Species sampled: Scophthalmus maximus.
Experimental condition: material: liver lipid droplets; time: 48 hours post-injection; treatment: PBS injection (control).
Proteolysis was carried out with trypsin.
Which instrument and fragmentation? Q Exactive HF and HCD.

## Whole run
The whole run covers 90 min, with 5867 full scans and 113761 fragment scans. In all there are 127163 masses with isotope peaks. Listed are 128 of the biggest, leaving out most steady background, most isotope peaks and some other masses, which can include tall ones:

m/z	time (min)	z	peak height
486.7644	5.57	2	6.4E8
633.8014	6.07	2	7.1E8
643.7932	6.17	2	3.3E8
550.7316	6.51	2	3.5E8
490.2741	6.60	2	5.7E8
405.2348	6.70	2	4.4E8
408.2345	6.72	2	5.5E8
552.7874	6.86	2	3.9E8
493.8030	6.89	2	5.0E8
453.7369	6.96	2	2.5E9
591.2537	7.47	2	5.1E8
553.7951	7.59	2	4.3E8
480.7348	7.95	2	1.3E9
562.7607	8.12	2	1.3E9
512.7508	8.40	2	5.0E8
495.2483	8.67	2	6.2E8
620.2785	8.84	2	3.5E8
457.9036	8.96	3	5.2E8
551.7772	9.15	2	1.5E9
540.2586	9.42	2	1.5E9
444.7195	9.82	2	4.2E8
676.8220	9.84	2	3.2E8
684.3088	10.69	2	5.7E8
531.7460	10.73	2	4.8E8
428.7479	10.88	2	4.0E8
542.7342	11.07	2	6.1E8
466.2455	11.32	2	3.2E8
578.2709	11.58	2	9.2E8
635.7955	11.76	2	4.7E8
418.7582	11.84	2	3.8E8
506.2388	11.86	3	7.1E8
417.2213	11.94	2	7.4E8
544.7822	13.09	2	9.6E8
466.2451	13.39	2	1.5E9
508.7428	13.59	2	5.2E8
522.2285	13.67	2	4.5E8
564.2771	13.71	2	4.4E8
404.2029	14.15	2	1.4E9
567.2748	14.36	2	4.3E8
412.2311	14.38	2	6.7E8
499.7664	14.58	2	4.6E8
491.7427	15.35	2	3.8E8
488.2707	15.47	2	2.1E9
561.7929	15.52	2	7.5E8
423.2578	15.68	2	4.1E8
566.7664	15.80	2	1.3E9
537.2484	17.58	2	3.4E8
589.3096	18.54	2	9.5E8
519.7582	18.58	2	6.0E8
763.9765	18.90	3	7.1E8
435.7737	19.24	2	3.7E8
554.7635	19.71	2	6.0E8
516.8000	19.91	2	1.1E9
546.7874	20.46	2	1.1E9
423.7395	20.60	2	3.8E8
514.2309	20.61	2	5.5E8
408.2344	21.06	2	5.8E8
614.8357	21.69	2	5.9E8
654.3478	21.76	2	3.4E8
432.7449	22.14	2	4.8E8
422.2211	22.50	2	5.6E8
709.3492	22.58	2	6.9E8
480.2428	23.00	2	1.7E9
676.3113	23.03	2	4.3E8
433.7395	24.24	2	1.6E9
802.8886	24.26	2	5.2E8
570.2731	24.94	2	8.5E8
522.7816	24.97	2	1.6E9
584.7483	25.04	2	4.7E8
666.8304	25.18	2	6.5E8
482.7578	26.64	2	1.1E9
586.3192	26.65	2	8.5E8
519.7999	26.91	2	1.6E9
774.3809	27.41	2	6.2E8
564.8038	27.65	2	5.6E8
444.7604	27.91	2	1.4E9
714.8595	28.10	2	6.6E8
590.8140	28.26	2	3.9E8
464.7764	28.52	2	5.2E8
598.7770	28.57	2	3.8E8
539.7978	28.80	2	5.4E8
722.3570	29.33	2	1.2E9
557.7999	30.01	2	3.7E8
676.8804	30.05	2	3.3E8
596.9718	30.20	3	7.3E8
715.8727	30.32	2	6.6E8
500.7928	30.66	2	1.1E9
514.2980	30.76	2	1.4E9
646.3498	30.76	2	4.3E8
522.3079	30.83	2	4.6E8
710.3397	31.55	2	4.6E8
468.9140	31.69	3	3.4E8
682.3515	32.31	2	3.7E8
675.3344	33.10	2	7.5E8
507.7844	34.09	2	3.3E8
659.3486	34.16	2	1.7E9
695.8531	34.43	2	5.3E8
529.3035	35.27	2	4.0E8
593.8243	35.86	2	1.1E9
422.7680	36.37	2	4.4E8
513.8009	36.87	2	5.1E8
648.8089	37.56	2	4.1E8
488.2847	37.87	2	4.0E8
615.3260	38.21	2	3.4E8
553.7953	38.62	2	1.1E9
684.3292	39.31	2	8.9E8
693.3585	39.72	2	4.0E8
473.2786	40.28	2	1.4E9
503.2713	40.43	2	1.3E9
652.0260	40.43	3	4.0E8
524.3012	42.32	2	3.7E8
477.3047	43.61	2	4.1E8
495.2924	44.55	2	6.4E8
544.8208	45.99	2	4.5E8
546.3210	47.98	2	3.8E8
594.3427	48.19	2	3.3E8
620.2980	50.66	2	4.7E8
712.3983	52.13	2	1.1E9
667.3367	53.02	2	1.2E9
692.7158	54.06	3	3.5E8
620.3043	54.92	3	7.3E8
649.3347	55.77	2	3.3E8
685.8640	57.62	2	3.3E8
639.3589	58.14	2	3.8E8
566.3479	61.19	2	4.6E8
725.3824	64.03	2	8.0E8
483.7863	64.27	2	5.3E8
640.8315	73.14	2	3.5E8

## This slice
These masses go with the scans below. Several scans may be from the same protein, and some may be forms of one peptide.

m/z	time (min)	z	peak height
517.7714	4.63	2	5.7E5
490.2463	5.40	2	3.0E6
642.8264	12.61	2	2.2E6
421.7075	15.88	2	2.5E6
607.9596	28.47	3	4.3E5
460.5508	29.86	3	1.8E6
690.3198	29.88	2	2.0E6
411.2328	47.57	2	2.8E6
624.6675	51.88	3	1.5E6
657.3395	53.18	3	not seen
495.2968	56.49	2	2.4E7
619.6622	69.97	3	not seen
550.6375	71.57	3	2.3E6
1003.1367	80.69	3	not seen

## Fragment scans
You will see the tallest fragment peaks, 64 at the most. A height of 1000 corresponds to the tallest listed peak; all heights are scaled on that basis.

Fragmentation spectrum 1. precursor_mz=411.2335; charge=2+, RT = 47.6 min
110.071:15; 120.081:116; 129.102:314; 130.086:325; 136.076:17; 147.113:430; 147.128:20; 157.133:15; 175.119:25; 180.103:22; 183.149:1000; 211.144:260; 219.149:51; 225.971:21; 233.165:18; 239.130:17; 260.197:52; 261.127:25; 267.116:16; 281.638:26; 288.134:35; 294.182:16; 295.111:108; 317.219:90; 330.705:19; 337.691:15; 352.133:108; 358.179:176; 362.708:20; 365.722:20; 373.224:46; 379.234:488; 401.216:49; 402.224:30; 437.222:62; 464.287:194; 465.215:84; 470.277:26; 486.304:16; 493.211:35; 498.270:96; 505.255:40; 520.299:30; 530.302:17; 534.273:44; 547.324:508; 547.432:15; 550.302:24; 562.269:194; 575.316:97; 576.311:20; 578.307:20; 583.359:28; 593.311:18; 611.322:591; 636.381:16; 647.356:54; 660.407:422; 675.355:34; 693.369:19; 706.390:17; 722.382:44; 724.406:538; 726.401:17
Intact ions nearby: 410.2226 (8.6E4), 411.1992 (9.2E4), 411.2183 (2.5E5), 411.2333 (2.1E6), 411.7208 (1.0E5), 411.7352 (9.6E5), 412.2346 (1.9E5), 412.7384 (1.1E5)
Shortlist: {"PIM(+15.99)FGIK": 0.99}
Explained peaks: 183.149 a2, 611.322 y5, 724.406 y6, 547.324 y5-CH4SO, 379.234 p-CH4SO²⁺, 147.113 y1, 660.407 y6-CH4SO, 130.086 y1-NH3, 129.102 y1-H2O, 211.144 b2, 464.287 y4, 562.269 b5, 358.179 b3, 120.081 Imm-F, 352.133 internal M(+15.99)FG, 295.111 internal M(+15.99)F, 498.270 b5-CH4SO, 317.219 y3, 465.215 internal IM(+15.99)FG, 647.356 a6, 260.197 y2, 534.273 a5, 675.355 b6, 402.224 p-H2O²⁺, 261.127 internal IM(+15.99), 362.708 y6²⁺, 294.182 b3-CH4SO, 267.116 internal M(+15.99)F-CO

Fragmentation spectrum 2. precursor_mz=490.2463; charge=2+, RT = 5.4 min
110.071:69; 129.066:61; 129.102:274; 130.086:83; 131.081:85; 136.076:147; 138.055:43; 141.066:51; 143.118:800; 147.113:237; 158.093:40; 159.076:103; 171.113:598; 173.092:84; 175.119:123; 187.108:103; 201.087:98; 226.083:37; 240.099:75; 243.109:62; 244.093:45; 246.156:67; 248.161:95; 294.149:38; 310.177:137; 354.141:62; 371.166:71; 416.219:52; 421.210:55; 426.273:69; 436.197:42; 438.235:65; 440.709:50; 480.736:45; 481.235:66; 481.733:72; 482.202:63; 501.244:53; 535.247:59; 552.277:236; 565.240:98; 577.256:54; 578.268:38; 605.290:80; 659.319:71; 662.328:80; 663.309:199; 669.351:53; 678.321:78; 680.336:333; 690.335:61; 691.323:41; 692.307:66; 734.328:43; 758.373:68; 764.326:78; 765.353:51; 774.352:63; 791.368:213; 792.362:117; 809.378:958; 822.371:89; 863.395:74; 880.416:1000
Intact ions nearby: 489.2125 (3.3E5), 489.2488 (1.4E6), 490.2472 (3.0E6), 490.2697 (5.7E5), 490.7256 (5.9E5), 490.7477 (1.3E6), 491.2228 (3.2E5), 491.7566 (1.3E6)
Shortlist: {"VAEQNQYK": 0.99}
Explained peaks: 880.416 y7, 809.378 y6, 143.118 a2, 171.113 b2, 680.336 y5, 129.102 y1-H2O, 147.113 y1, 552.277 y4, 791.368 y6-H2O, 663.309 y5-NH3, 136.076 Imm-Y, 310.177 y2, 201.087 internal AE, 173.092 internal AE-CO, 130.086 y1-NH3, 863.395 y7-NH3, 481.733 p-NH3²⁺, 371.166 internal QNQ, 438.235 y3, 243.109 internal QN, 535.247 y4-NH3, 421.210 y3-NH3, 440.709 y7²⁺

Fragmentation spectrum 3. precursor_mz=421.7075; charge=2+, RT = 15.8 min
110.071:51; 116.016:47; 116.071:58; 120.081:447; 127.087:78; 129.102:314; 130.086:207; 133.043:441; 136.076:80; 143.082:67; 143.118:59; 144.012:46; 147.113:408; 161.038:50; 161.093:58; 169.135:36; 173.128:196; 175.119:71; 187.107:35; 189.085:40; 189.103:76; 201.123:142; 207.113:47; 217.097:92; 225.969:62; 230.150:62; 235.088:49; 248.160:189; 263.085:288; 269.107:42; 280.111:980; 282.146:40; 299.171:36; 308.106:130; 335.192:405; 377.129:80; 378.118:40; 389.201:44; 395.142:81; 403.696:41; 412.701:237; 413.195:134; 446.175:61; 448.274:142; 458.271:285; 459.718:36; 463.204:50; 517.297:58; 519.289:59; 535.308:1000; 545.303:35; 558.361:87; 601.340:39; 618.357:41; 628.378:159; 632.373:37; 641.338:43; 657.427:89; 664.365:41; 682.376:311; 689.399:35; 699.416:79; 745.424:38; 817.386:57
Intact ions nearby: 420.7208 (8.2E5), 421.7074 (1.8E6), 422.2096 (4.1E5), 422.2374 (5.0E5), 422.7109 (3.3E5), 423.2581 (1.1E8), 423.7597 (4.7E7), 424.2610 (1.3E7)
Shortlist: {"C(+57.02)FSLSTK": 0.99}
Explained peaks: 535.308 y5, 280.111 a2, 120.081 Imm-F, 133.043 a1, 147.113 y1, 335.192 y3, 129.102 y1-H2O, 682.376 y6, 412.701 p-H2O²⁺, 130.086 y1-NH3, 173.128 internal SL-CO, 248.160 y2, 448.274 y4, 201.123 internal SL, 413.195 p-NH3²⁺, 308.106 b2, 395.142 b3, 377.129 b3-H2O, 230.150 y2-H2O, 161.093 internal ST-CO, 517.297 y5-H2O, 389.201 internal SLST, 664.365 y6-H2O, 189.085 internal ST

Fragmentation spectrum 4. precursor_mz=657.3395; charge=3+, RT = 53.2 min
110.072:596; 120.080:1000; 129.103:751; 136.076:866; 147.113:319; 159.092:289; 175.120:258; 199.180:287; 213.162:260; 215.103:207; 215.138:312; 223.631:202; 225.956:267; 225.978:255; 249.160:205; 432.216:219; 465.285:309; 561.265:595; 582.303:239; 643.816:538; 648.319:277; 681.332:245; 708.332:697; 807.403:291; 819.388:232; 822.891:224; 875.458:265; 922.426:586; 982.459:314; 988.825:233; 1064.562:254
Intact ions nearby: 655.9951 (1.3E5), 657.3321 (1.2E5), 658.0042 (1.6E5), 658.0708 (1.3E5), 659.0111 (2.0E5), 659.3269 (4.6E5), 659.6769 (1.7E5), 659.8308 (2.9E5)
Shortlist: {"TLHIPSGQTLDVFEAADR": 0.90}
Explained peaks: 120.080 Imm-F, 708.332 y6, 110.072 Imm-H, 561.265 y5, 922.426 y8, 215.138 b2, 465.285 b4, 807.403 y7, 175.120 y1, 582.303 b11²⁺, 432.216 y4, 215.103 internal DV

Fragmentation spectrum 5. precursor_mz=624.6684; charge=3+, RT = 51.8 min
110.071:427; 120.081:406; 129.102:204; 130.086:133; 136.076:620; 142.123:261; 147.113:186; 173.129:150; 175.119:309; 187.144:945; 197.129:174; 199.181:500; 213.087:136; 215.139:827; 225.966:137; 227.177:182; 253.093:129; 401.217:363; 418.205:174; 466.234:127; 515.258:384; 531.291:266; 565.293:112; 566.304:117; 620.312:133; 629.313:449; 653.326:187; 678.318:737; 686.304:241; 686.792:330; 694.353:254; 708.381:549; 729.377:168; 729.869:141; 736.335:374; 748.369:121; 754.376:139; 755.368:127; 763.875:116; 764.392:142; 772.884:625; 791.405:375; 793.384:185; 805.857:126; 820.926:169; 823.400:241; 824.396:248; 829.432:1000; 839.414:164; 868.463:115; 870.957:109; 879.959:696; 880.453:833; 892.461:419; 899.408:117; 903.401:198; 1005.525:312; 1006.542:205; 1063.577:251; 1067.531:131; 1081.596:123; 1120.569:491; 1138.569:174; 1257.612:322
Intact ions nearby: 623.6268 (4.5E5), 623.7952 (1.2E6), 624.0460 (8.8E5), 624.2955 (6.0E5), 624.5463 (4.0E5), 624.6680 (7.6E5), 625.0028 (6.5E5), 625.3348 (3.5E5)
Shortlist: {"ITISSLHDLTIYNPER": 0.99}
Explained peaks: 829.432 y14²⁺, 187.144 a2, 215.139 b2, 678.318 y5, 879.959 y15²⁺, 772.884 y13²⁺, 136.076 Imm-Y, 1120.569 y9, 629.313 y10²⁺, 110.071 Imm-H, 892.461 y7, 515.258 y4, 791.405 y6, 401.217 y3, 1257.612 y10, 1005.525 y8, 175.119 y1, 1063.577 b10-H2O, 197.129 b2-H2O, 820.926 y14-NH3²⁺, 729.377 y12²⁺, 620.312 y10-H2O²⁺, 253.093 internal HD, 1081.596 b10, 763.875 y13-H2O²⁺, 870.957 y15-H2O²⁺

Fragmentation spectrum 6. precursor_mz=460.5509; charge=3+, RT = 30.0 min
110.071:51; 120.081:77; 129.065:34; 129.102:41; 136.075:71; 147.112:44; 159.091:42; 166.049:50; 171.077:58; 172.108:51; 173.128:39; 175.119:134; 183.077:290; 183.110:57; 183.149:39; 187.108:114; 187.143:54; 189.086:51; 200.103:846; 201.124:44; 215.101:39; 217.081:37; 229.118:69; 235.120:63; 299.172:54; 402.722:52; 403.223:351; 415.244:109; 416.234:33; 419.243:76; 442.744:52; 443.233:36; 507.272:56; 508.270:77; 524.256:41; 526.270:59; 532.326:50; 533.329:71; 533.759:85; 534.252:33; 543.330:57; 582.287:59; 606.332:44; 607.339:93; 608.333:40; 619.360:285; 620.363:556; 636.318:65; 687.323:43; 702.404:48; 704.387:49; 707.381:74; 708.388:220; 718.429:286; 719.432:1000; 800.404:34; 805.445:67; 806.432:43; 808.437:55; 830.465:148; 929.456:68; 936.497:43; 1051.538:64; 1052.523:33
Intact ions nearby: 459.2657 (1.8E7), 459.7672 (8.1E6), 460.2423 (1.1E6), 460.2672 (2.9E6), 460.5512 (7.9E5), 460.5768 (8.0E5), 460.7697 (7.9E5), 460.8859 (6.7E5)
Shortlist: {"TDPHELYYWR": 0.90}
Explained peaks: 175.119 y1, 533.759 y7²⁺, 136.075 Imm-Y, 929.456 y6, 582.287 y8²⁺, 110.071 Imm-H, 189.086 a2, 687.323 y4, 159.091 Imm-W, 524.256 y3, 217.081 b2, 800.404 y5

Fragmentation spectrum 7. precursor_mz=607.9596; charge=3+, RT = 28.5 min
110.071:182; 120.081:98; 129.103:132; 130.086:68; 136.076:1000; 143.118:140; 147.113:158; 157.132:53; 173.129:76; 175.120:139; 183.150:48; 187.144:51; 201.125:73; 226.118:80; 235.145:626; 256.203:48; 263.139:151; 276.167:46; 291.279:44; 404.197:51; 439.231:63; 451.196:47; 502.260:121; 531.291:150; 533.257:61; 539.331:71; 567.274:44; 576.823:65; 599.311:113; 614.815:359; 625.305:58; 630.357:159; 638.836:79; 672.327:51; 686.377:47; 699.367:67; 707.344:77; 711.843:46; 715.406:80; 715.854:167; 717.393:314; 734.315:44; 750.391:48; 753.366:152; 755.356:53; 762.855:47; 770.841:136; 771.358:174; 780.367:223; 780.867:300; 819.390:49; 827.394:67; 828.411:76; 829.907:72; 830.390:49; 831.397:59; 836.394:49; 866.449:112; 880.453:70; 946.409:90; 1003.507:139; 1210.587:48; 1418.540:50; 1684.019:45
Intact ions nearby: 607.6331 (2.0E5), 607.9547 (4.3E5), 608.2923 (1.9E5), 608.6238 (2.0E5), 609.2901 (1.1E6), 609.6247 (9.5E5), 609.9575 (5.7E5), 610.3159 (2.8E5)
Shortlist: {"YVESDPQHLQWYTR": 0.99}
Explained peaks: 136.076 Imm-Y, 235.145 a2, 614.815 y9²⁺, 780.867 y12²⁺ isotope, 780.367 y12²⁺, 110.071 Imm-H, 771.358 y12-H2O²⁺, 715.854 y11²⁺, 753.366 y5, 263.139 b2, 175.120 y1, 1003.507 y7, 502.260 y7²⁺, 866.449 y6, 226.118 internal PQ, 707.344 y11-NH3²⁺, 829.907 y13²⁺, 439.231 y3, 625.305 y4, 672.327 y10²⁺, 451.196 internal WYT, 276.167 y2

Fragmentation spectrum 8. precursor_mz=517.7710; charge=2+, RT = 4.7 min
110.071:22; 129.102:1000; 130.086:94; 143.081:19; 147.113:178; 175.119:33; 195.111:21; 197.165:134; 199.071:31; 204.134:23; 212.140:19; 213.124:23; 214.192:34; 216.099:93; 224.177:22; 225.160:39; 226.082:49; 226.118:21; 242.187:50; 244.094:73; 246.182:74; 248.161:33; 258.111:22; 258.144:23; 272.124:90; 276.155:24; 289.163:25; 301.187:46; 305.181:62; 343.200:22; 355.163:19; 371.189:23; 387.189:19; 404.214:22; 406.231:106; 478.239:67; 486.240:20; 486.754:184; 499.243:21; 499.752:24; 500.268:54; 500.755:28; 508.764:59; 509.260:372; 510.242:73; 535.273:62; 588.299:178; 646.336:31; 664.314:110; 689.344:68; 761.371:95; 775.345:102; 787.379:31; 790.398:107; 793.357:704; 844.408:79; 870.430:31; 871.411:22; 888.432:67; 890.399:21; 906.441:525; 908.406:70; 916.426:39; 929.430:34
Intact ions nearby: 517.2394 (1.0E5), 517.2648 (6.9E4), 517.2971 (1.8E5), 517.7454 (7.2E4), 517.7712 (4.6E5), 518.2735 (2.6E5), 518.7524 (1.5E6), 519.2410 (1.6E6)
Shortlist: {"KIEEETGTK": 0.99}
Explained peaks: 129.102 y1-H2O, 793.357 y7, 906.441 y8, 509.260 p-NH3²⁺, 147.113 y1, 664.314 y6, 406.231 y4, 775.345 y7-H2O, 130.086 y1-NH3, 888.432 b8, 535.273 y5, 305.181 y3, 508.764 p-H2O²⁺, 500.268 b4, 242.187 b2, 225.160 b2-NH3, 214.192 a2, 248.161 y2, 870.430 b8-H2O, 787.379 b7, 224.177 b2-H2O, 871.411 b8-NH3
Probable second peptide in the scan: KM(+15.99)DEIQEK/2 at m/z 518.75, with 276.155 y2, 404.214 y3, 646.336 y5, 761.371 y6, 890.399 b7, 908.406 y7

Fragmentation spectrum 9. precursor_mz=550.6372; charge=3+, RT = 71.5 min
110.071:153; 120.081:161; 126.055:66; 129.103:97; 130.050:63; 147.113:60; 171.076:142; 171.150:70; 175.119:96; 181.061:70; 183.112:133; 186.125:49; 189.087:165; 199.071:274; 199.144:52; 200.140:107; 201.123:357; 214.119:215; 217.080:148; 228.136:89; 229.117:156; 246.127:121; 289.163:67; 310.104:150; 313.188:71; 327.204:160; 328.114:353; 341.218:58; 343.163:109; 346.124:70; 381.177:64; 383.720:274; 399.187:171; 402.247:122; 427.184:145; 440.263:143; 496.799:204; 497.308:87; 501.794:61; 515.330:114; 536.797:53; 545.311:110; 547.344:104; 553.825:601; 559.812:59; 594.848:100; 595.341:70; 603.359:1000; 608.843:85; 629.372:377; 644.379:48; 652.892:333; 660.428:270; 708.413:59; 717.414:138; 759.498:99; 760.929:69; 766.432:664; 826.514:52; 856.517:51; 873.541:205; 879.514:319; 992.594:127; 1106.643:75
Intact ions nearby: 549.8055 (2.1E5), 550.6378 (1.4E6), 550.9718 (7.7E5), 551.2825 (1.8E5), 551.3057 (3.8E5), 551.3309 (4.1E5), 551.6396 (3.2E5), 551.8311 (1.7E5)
Shortlist: {"ESEVVNLLHNILNR": 0.99}
Explained peaks: 603.359 y10²⁺, 766.432 y6, 553.825 y9²⁺, 629.372 y5, 201.123 internal EV-CO, 328.114 b3-H2O, 652.892 y11²⁺, 879.514 y7, 383.720 y6²⁺, 199.071 b2-H2O, 214.119 internal VN, 496.799 y8²⁺, 189.087 a2, 327.204 internal VNL, 229.117 internal EV, 110.071 Imm-H, 217.080 b2, 427.184 b4-H2O, 440.263 y7²⁺, 717.414 y12²⁺, 992.594 y8, 402.247 y3, 515.330 y4, 545.311 y9-NH3²⁺, 200.140 internal NL-CO, 594.848 y10-NH3²⁺, 175.119 y1, 228.136 internal NL, 1106.643 y9, 313.188 internal VVN, 346.124 b3, 171.150 internal VV-CO, 760.929 y13²⁺, 289.163 y2, 708.413 y12-H2O²⁺, 341.218 internal NLL, 199.144 internal VV, 186.125 internal VN-CO, 644.379 y11-NH3²⁺

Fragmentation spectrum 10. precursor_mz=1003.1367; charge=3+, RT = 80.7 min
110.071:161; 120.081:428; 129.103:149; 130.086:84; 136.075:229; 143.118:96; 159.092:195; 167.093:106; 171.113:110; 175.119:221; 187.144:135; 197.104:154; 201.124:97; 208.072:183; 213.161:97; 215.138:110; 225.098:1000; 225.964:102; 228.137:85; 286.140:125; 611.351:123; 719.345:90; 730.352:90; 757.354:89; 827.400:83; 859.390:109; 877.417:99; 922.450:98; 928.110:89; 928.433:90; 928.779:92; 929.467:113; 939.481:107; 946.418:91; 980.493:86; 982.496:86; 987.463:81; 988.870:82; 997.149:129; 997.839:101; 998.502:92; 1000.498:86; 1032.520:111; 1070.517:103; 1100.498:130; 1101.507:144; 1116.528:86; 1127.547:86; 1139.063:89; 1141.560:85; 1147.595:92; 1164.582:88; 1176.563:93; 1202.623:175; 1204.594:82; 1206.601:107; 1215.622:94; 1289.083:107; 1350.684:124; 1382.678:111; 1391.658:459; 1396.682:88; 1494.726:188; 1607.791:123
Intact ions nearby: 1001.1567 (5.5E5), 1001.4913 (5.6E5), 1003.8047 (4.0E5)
Shortlist: {"SHPDEFDLEVMVLGSHLIDDYGNTFR as its M+1 isotope": 0.90}
Explained peaks: 225.098 b2, 1391.658 y24²⁺, 120.081 Imm-F, 136.075 Imm-Y, 175.119 y1, 1494.726 y13, 110.071 Imm-H, 197.104 a2, 1101.507 y9 isotope, 1100.498 y9, 1607.791 y14, 719.345 y12²⁺, 757.354 y6, 1139.063 y20-NH3²⁺, 928.110 y24³⁺, 1116.528 b20-H2O²⁺

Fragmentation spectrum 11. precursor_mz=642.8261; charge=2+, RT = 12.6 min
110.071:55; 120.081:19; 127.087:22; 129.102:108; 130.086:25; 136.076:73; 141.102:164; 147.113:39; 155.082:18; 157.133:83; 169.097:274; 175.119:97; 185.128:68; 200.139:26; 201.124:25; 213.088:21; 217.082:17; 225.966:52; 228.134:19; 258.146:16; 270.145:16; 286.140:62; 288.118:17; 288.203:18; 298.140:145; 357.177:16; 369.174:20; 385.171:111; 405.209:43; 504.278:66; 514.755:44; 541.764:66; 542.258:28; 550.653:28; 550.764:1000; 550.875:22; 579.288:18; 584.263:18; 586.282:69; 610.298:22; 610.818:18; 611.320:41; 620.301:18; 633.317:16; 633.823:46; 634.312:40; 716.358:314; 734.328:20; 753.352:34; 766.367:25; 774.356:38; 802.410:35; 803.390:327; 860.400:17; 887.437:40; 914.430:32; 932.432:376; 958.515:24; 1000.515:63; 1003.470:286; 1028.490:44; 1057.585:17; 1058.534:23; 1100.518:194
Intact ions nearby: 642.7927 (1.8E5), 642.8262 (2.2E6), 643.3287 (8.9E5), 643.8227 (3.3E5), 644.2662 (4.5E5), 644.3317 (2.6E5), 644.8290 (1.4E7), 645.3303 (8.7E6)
Shortlist: {"IAPAESPDVTER": 0.99}
Explained peaks: 550.764 y10²⁺, 932.432 y8, 803.390 y7, 716.358 y6, 1003.470 y9, 169.097 internal AP, 1100.518 y10, 141.102 internal AP-CO, 298.140 internal PAE, 385.171 internal PAES, 175.119 y1, 157.133 a2, 586.282 y11²⁺, 185.128 b2, 504.278 y4, 541.764 y10-H2O²⁺, 633.823 p-H2O²⁺, 405.209 y3, 634.312 p-NH3²⁺, 914.430 y8-H2O, 201.124 internal VT, 213.088 internal PD, 288.118 internal AES, 217.082 internal ES

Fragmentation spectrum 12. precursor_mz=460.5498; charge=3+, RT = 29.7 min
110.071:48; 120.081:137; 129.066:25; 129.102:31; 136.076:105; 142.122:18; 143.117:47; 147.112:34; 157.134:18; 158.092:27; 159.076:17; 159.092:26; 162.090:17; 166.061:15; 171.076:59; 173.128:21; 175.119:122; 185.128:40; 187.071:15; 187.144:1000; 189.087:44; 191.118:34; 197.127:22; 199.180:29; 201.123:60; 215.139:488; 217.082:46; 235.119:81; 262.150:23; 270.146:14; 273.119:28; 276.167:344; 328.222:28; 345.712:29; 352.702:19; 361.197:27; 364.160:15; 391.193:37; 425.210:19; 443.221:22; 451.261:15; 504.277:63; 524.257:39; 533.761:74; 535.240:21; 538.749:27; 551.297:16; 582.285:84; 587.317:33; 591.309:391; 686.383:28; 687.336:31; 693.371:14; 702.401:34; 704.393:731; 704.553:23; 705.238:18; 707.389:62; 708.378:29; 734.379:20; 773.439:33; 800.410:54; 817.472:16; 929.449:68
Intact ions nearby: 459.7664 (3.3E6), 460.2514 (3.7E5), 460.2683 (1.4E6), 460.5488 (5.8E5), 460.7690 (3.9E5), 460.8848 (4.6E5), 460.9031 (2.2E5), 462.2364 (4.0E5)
Same precursor as scan 6 and at about the same time. Shared peaks include scan 6's b2, y1, y3, y4, y5, y6, y7²⁺ and y8²⁺.
Shortlist: {"TDPHELYYWR": 0.99}
Explained peaks: 175.119 y1, 136.076 Imm-Y, 582.285 y8²⁺, 533.761 y7²⁺, 929.449 y6, 800.410 y5, 110.071 Imm-H, 217.082 b2, 189.087 a2, 524.257 y3, 687.336 y4, 361.197 y2, 158.092 y1-NH3, 159.092 Imm-W

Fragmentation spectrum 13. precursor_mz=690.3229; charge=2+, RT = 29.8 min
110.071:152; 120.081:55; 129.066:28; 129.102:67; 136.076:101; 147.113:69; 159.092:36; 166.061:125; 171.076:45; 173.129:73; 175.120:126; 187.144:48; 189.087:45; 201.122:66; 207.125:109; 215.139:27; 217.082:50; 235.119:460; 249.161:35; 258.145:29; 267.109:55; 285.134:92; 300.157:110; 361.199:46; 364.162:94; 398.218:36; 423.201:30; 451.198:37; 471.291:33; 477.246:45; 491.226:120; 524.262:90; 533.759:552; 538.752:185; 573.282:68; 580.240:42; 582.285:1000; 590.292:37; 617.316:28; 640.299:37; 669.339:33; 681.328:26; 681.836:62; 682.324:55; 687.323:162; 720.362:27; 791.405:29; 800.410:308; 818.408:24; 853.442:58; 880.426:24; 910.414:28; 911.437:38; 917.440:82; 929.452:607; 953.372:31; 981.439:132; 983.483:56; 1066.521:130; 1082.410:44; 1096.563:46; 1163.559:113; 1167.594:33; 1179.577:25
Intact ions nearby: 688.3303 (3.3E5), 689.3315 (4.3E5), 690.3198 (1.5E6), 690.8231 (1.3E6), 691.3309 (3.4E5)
The same neutral mass as scan 6, in a different charge state and at about the same time. Shared peaks include scan 6's b2, y1, y3, y4, y5, y6, y7²⁺ and y8²⁺.
Shortlist: {"TDPHELYYWR": 0.99}
Explained peaks: 582.285 y8²⁺, 929.452 y6, 533.759 y7²⁺, 235.119 internal PH, 800.410 y5, 687.323 y4, 110.071 Imm-H, 1066.521 y7, 175.120 y1, 1163.559 y8, 207.125 internal PH-CO, 136.076 Imm-Y, 364.162 internal PHE, 524.262 y3, 573.282 y8-H2O²⁺, 267.109 internal HE, 217.082 b2, 361.199 y2, 189.087 a2, 477.246 internal PHEL, 580.240 b5, 911.437 y6-H2O, 451.198 b4, 159.092 Imm-W, 423.201 a4

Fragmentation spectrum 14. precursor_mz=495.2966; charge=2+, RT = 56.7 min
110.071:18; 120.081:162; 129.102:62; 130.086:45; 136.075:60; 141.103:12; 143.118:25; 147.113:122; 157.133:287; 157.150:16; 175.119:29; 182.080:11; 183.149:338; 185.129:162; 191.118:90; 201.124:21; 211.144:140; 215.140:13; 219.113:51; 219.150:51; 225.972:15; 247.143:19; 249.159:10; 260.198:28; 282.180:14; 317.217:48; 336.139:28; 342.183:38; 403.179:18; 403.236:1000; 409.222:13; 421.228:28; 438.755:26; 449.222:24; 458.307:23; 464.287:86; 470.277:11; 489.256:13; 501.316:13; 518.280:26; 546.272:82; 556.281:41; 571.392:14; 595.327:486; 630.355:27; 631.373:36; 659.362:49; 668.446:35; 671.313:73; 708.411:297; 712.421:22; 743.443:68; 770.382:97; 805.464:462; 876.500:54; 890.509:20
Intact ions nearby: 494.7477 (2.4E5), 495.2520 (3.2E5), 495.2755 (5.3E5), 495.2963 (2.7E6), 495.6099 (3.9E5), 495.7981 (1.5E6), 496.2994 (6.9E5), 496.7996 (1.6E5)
Relative to scan 1, the neutral mass is about 168.13 Da heavier. The peaks in common include that scan's y1, y2, y3 and y4.
Shortlist: {"LAPIMFGIK": 0.99}
Explained peaks: 403.236 y7²⁺, 595.327 y5, 805.464 y7, 183.149 internal PI-CO, 708.411 y6, 157.133 a2, 120.081 Imm-F, 185.129 b2, 211.144 internal PI, 147.113 y1, 464.287 y4, 546.272 internal PIMFG, 129.102 y1-H2O, 876.500 y8, 659.362 internal PIMFGI, 317.217 y3, 130.086 y1-NH3, 342.183 internal PIM, 336.139 internal MFG, 260.198 y2, 438.755 y8²⁺, 449.222 internal IMFG, 282.180 b3, 489.256 internal PIMF

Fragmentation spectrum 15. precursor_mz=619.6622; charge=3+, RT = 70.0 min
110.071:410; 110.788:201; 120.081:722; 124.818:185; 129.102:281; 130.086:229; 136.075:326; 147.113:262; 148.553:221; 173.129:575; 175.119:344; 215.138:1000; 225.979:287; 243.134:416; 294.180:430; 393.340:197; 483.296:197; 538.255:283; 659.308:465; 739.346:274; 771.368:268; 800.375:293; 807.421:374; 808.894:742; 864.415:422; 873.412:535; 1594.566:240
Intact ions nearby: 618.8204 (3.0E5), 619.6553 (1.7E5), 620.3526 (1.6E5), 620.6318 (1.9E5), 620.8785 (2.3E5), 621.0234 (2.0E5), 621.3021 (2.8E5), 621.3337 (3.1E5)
Shortlist: no reliable match

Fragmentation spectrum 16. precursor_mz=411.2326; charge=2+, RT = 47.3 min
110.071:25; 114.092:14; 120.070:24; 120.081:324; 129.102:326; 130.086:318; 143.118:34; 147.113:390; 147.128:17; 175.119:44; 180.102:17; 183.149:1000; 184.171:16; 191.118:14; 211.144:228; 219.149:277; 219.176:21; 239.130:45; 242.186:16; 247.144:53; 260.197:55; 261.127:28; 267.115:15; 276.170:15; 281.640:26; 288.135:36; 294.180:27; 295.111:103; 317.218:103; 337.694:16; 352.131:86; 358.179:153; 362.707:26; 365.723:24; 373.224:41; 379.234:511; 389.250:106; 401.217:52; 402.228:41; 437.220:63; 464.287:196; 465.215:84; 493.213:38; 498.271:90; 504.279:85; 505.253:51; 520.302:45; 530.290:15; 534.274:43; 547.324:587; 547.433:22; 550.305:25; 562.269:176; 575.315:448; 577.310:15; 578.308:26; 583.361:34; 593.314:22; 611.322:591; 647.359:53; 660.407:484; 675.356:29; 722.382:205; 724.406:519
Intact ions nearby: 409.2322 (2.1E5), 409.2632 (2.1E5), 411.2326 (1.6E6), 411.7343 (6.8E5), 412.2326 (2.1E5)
The same precursor as scan 1 and at about the same time. Recurring here: that scan's b6, y1, y2, y3, y4, y5, y6 and y6²⁺.
Shortlist: {"PIM(+15.99)FGIK": 0.99}
Explained peaks: 183.149 a2, 611.322 y5, 547.324 y5-CH4SO, 724.406 y6, 379.234 p-CH4SO²⁺, 660.407 y6-CH4SO, 147.113 y1, 129.102 y1-H2O, 120.081 Imm-F, 130.086 y1-NH3, 211.144 b2, 464.287 y4, 562.269 b5, 358.179 b3, 317.218 y3, 295.111 internal M(+15.99)F, 498.271 b5-CH4SO, 352.131 internal M(+15.99)FG, 465.215 internal IM(+15.99)FG, 260.197 y2, 647.359 a6, 505.253 b4, 534.274 a5, 402.228 p-H2O²⁺, 675.356 b6, 261.127 internal IM(+15.99), 294.180 b3-CH4SO, 362.707 y6²⁺, 242.186 y2-H2O, 267.115 internal M(+15.99)F-CO

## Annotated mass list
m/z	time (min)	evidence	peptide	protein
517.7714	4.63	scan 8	KIEEETGTK	Metalloendopeptidase (A0A2U9C9V9)
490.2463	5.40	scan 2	VAEQNQYK	Bifunctional UDP-N-acetylglucosamine 2-epimerase/N-acetylmannosamine kinase (A0A2U9BPI2)
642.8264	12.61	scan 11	IAPAESPDVTER	Metalloendopeptidase (A0A2U9C9V9)
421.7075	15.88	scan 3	C(+57.02)FSLSTK	Apolipoprotein M (A0A2U9BNP1)
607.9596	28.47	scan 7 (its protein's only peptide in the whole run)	YVESDPQHLQWYTR	MHC class I-like antigen recognition-like domain-containing protein (A0A8D3CED8) (rests on one peptide)
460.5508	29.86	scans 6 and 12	TDPHELYYWR	a variant or close relative of Bifunctional UDP-N-acetylglucosamine 2-epimerase/N-acetylmannosamine kinase (A0A2U9BPI2)
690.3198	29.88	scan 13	TDPHELYYWR	a variant or close relative of Bifunctional UDP-N-acetylglucosamine 2-epimerase/N-acetylmannosamine kinase (A0A2U9BPI2)
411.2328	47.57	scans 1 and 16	PIM(+15.99)FGIK	Bifunctional UDP-N-acetylglucosamine 2-epimerase/N-acetylmannosamine kinase (A0A2U9BPI2)
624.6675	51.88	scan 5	ITISSLHDLTIYNPER	Metalloendopeptidase (A0A2U9C9V9)
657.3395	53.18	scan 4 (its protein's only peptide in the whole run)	TLHIPSGQTLDVFEAADR	ireb2 (rests on one peptide)
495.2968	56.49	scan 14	LAPIMFGIK	Bifunctional UDP-N-acetylglucosamine 2-epimerase/N-acetylmannosamine kinase (A0A2U9BPI2)
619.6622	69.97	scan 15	no label	-
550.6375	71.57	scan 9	ESEVVNLLHNILNR	Apolipoprotein M (A0A2U9BNP1)
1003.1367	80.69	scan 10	SHPDEFDLEVMVLGSHLIDDYGNTFR as its M+1 isotope	Bifunctional UDP-N-acetylglucosamine 2-epimerase/N-acetylmannosamine kinase (A0A2U9BPI2)

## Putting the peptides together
- Scans 1, 2, 6, 10, 12, 13, 14 and 16: 5 peptides of Bifunctional UDP-N-acetylglucosamine 2-epimerase/N-acetylmannosamine kinase (SMAX5B_007359, A0A2U9BPI2) or of its close relatives.
- Scans 3 and 9: 2 peptides of Apolipoprotein M (SMAX5B_007501, A0A2U9BNP1). These scans cover residues 92-98 and 204-217 of its 238 residues.
- Scans 5, 8 and 11: 3 peptides of Metalloendopeptidase (SMAX5B_018681, A0A2U9C9V9). These scans cover residues 526-550 and 695-706 of its 833 residues.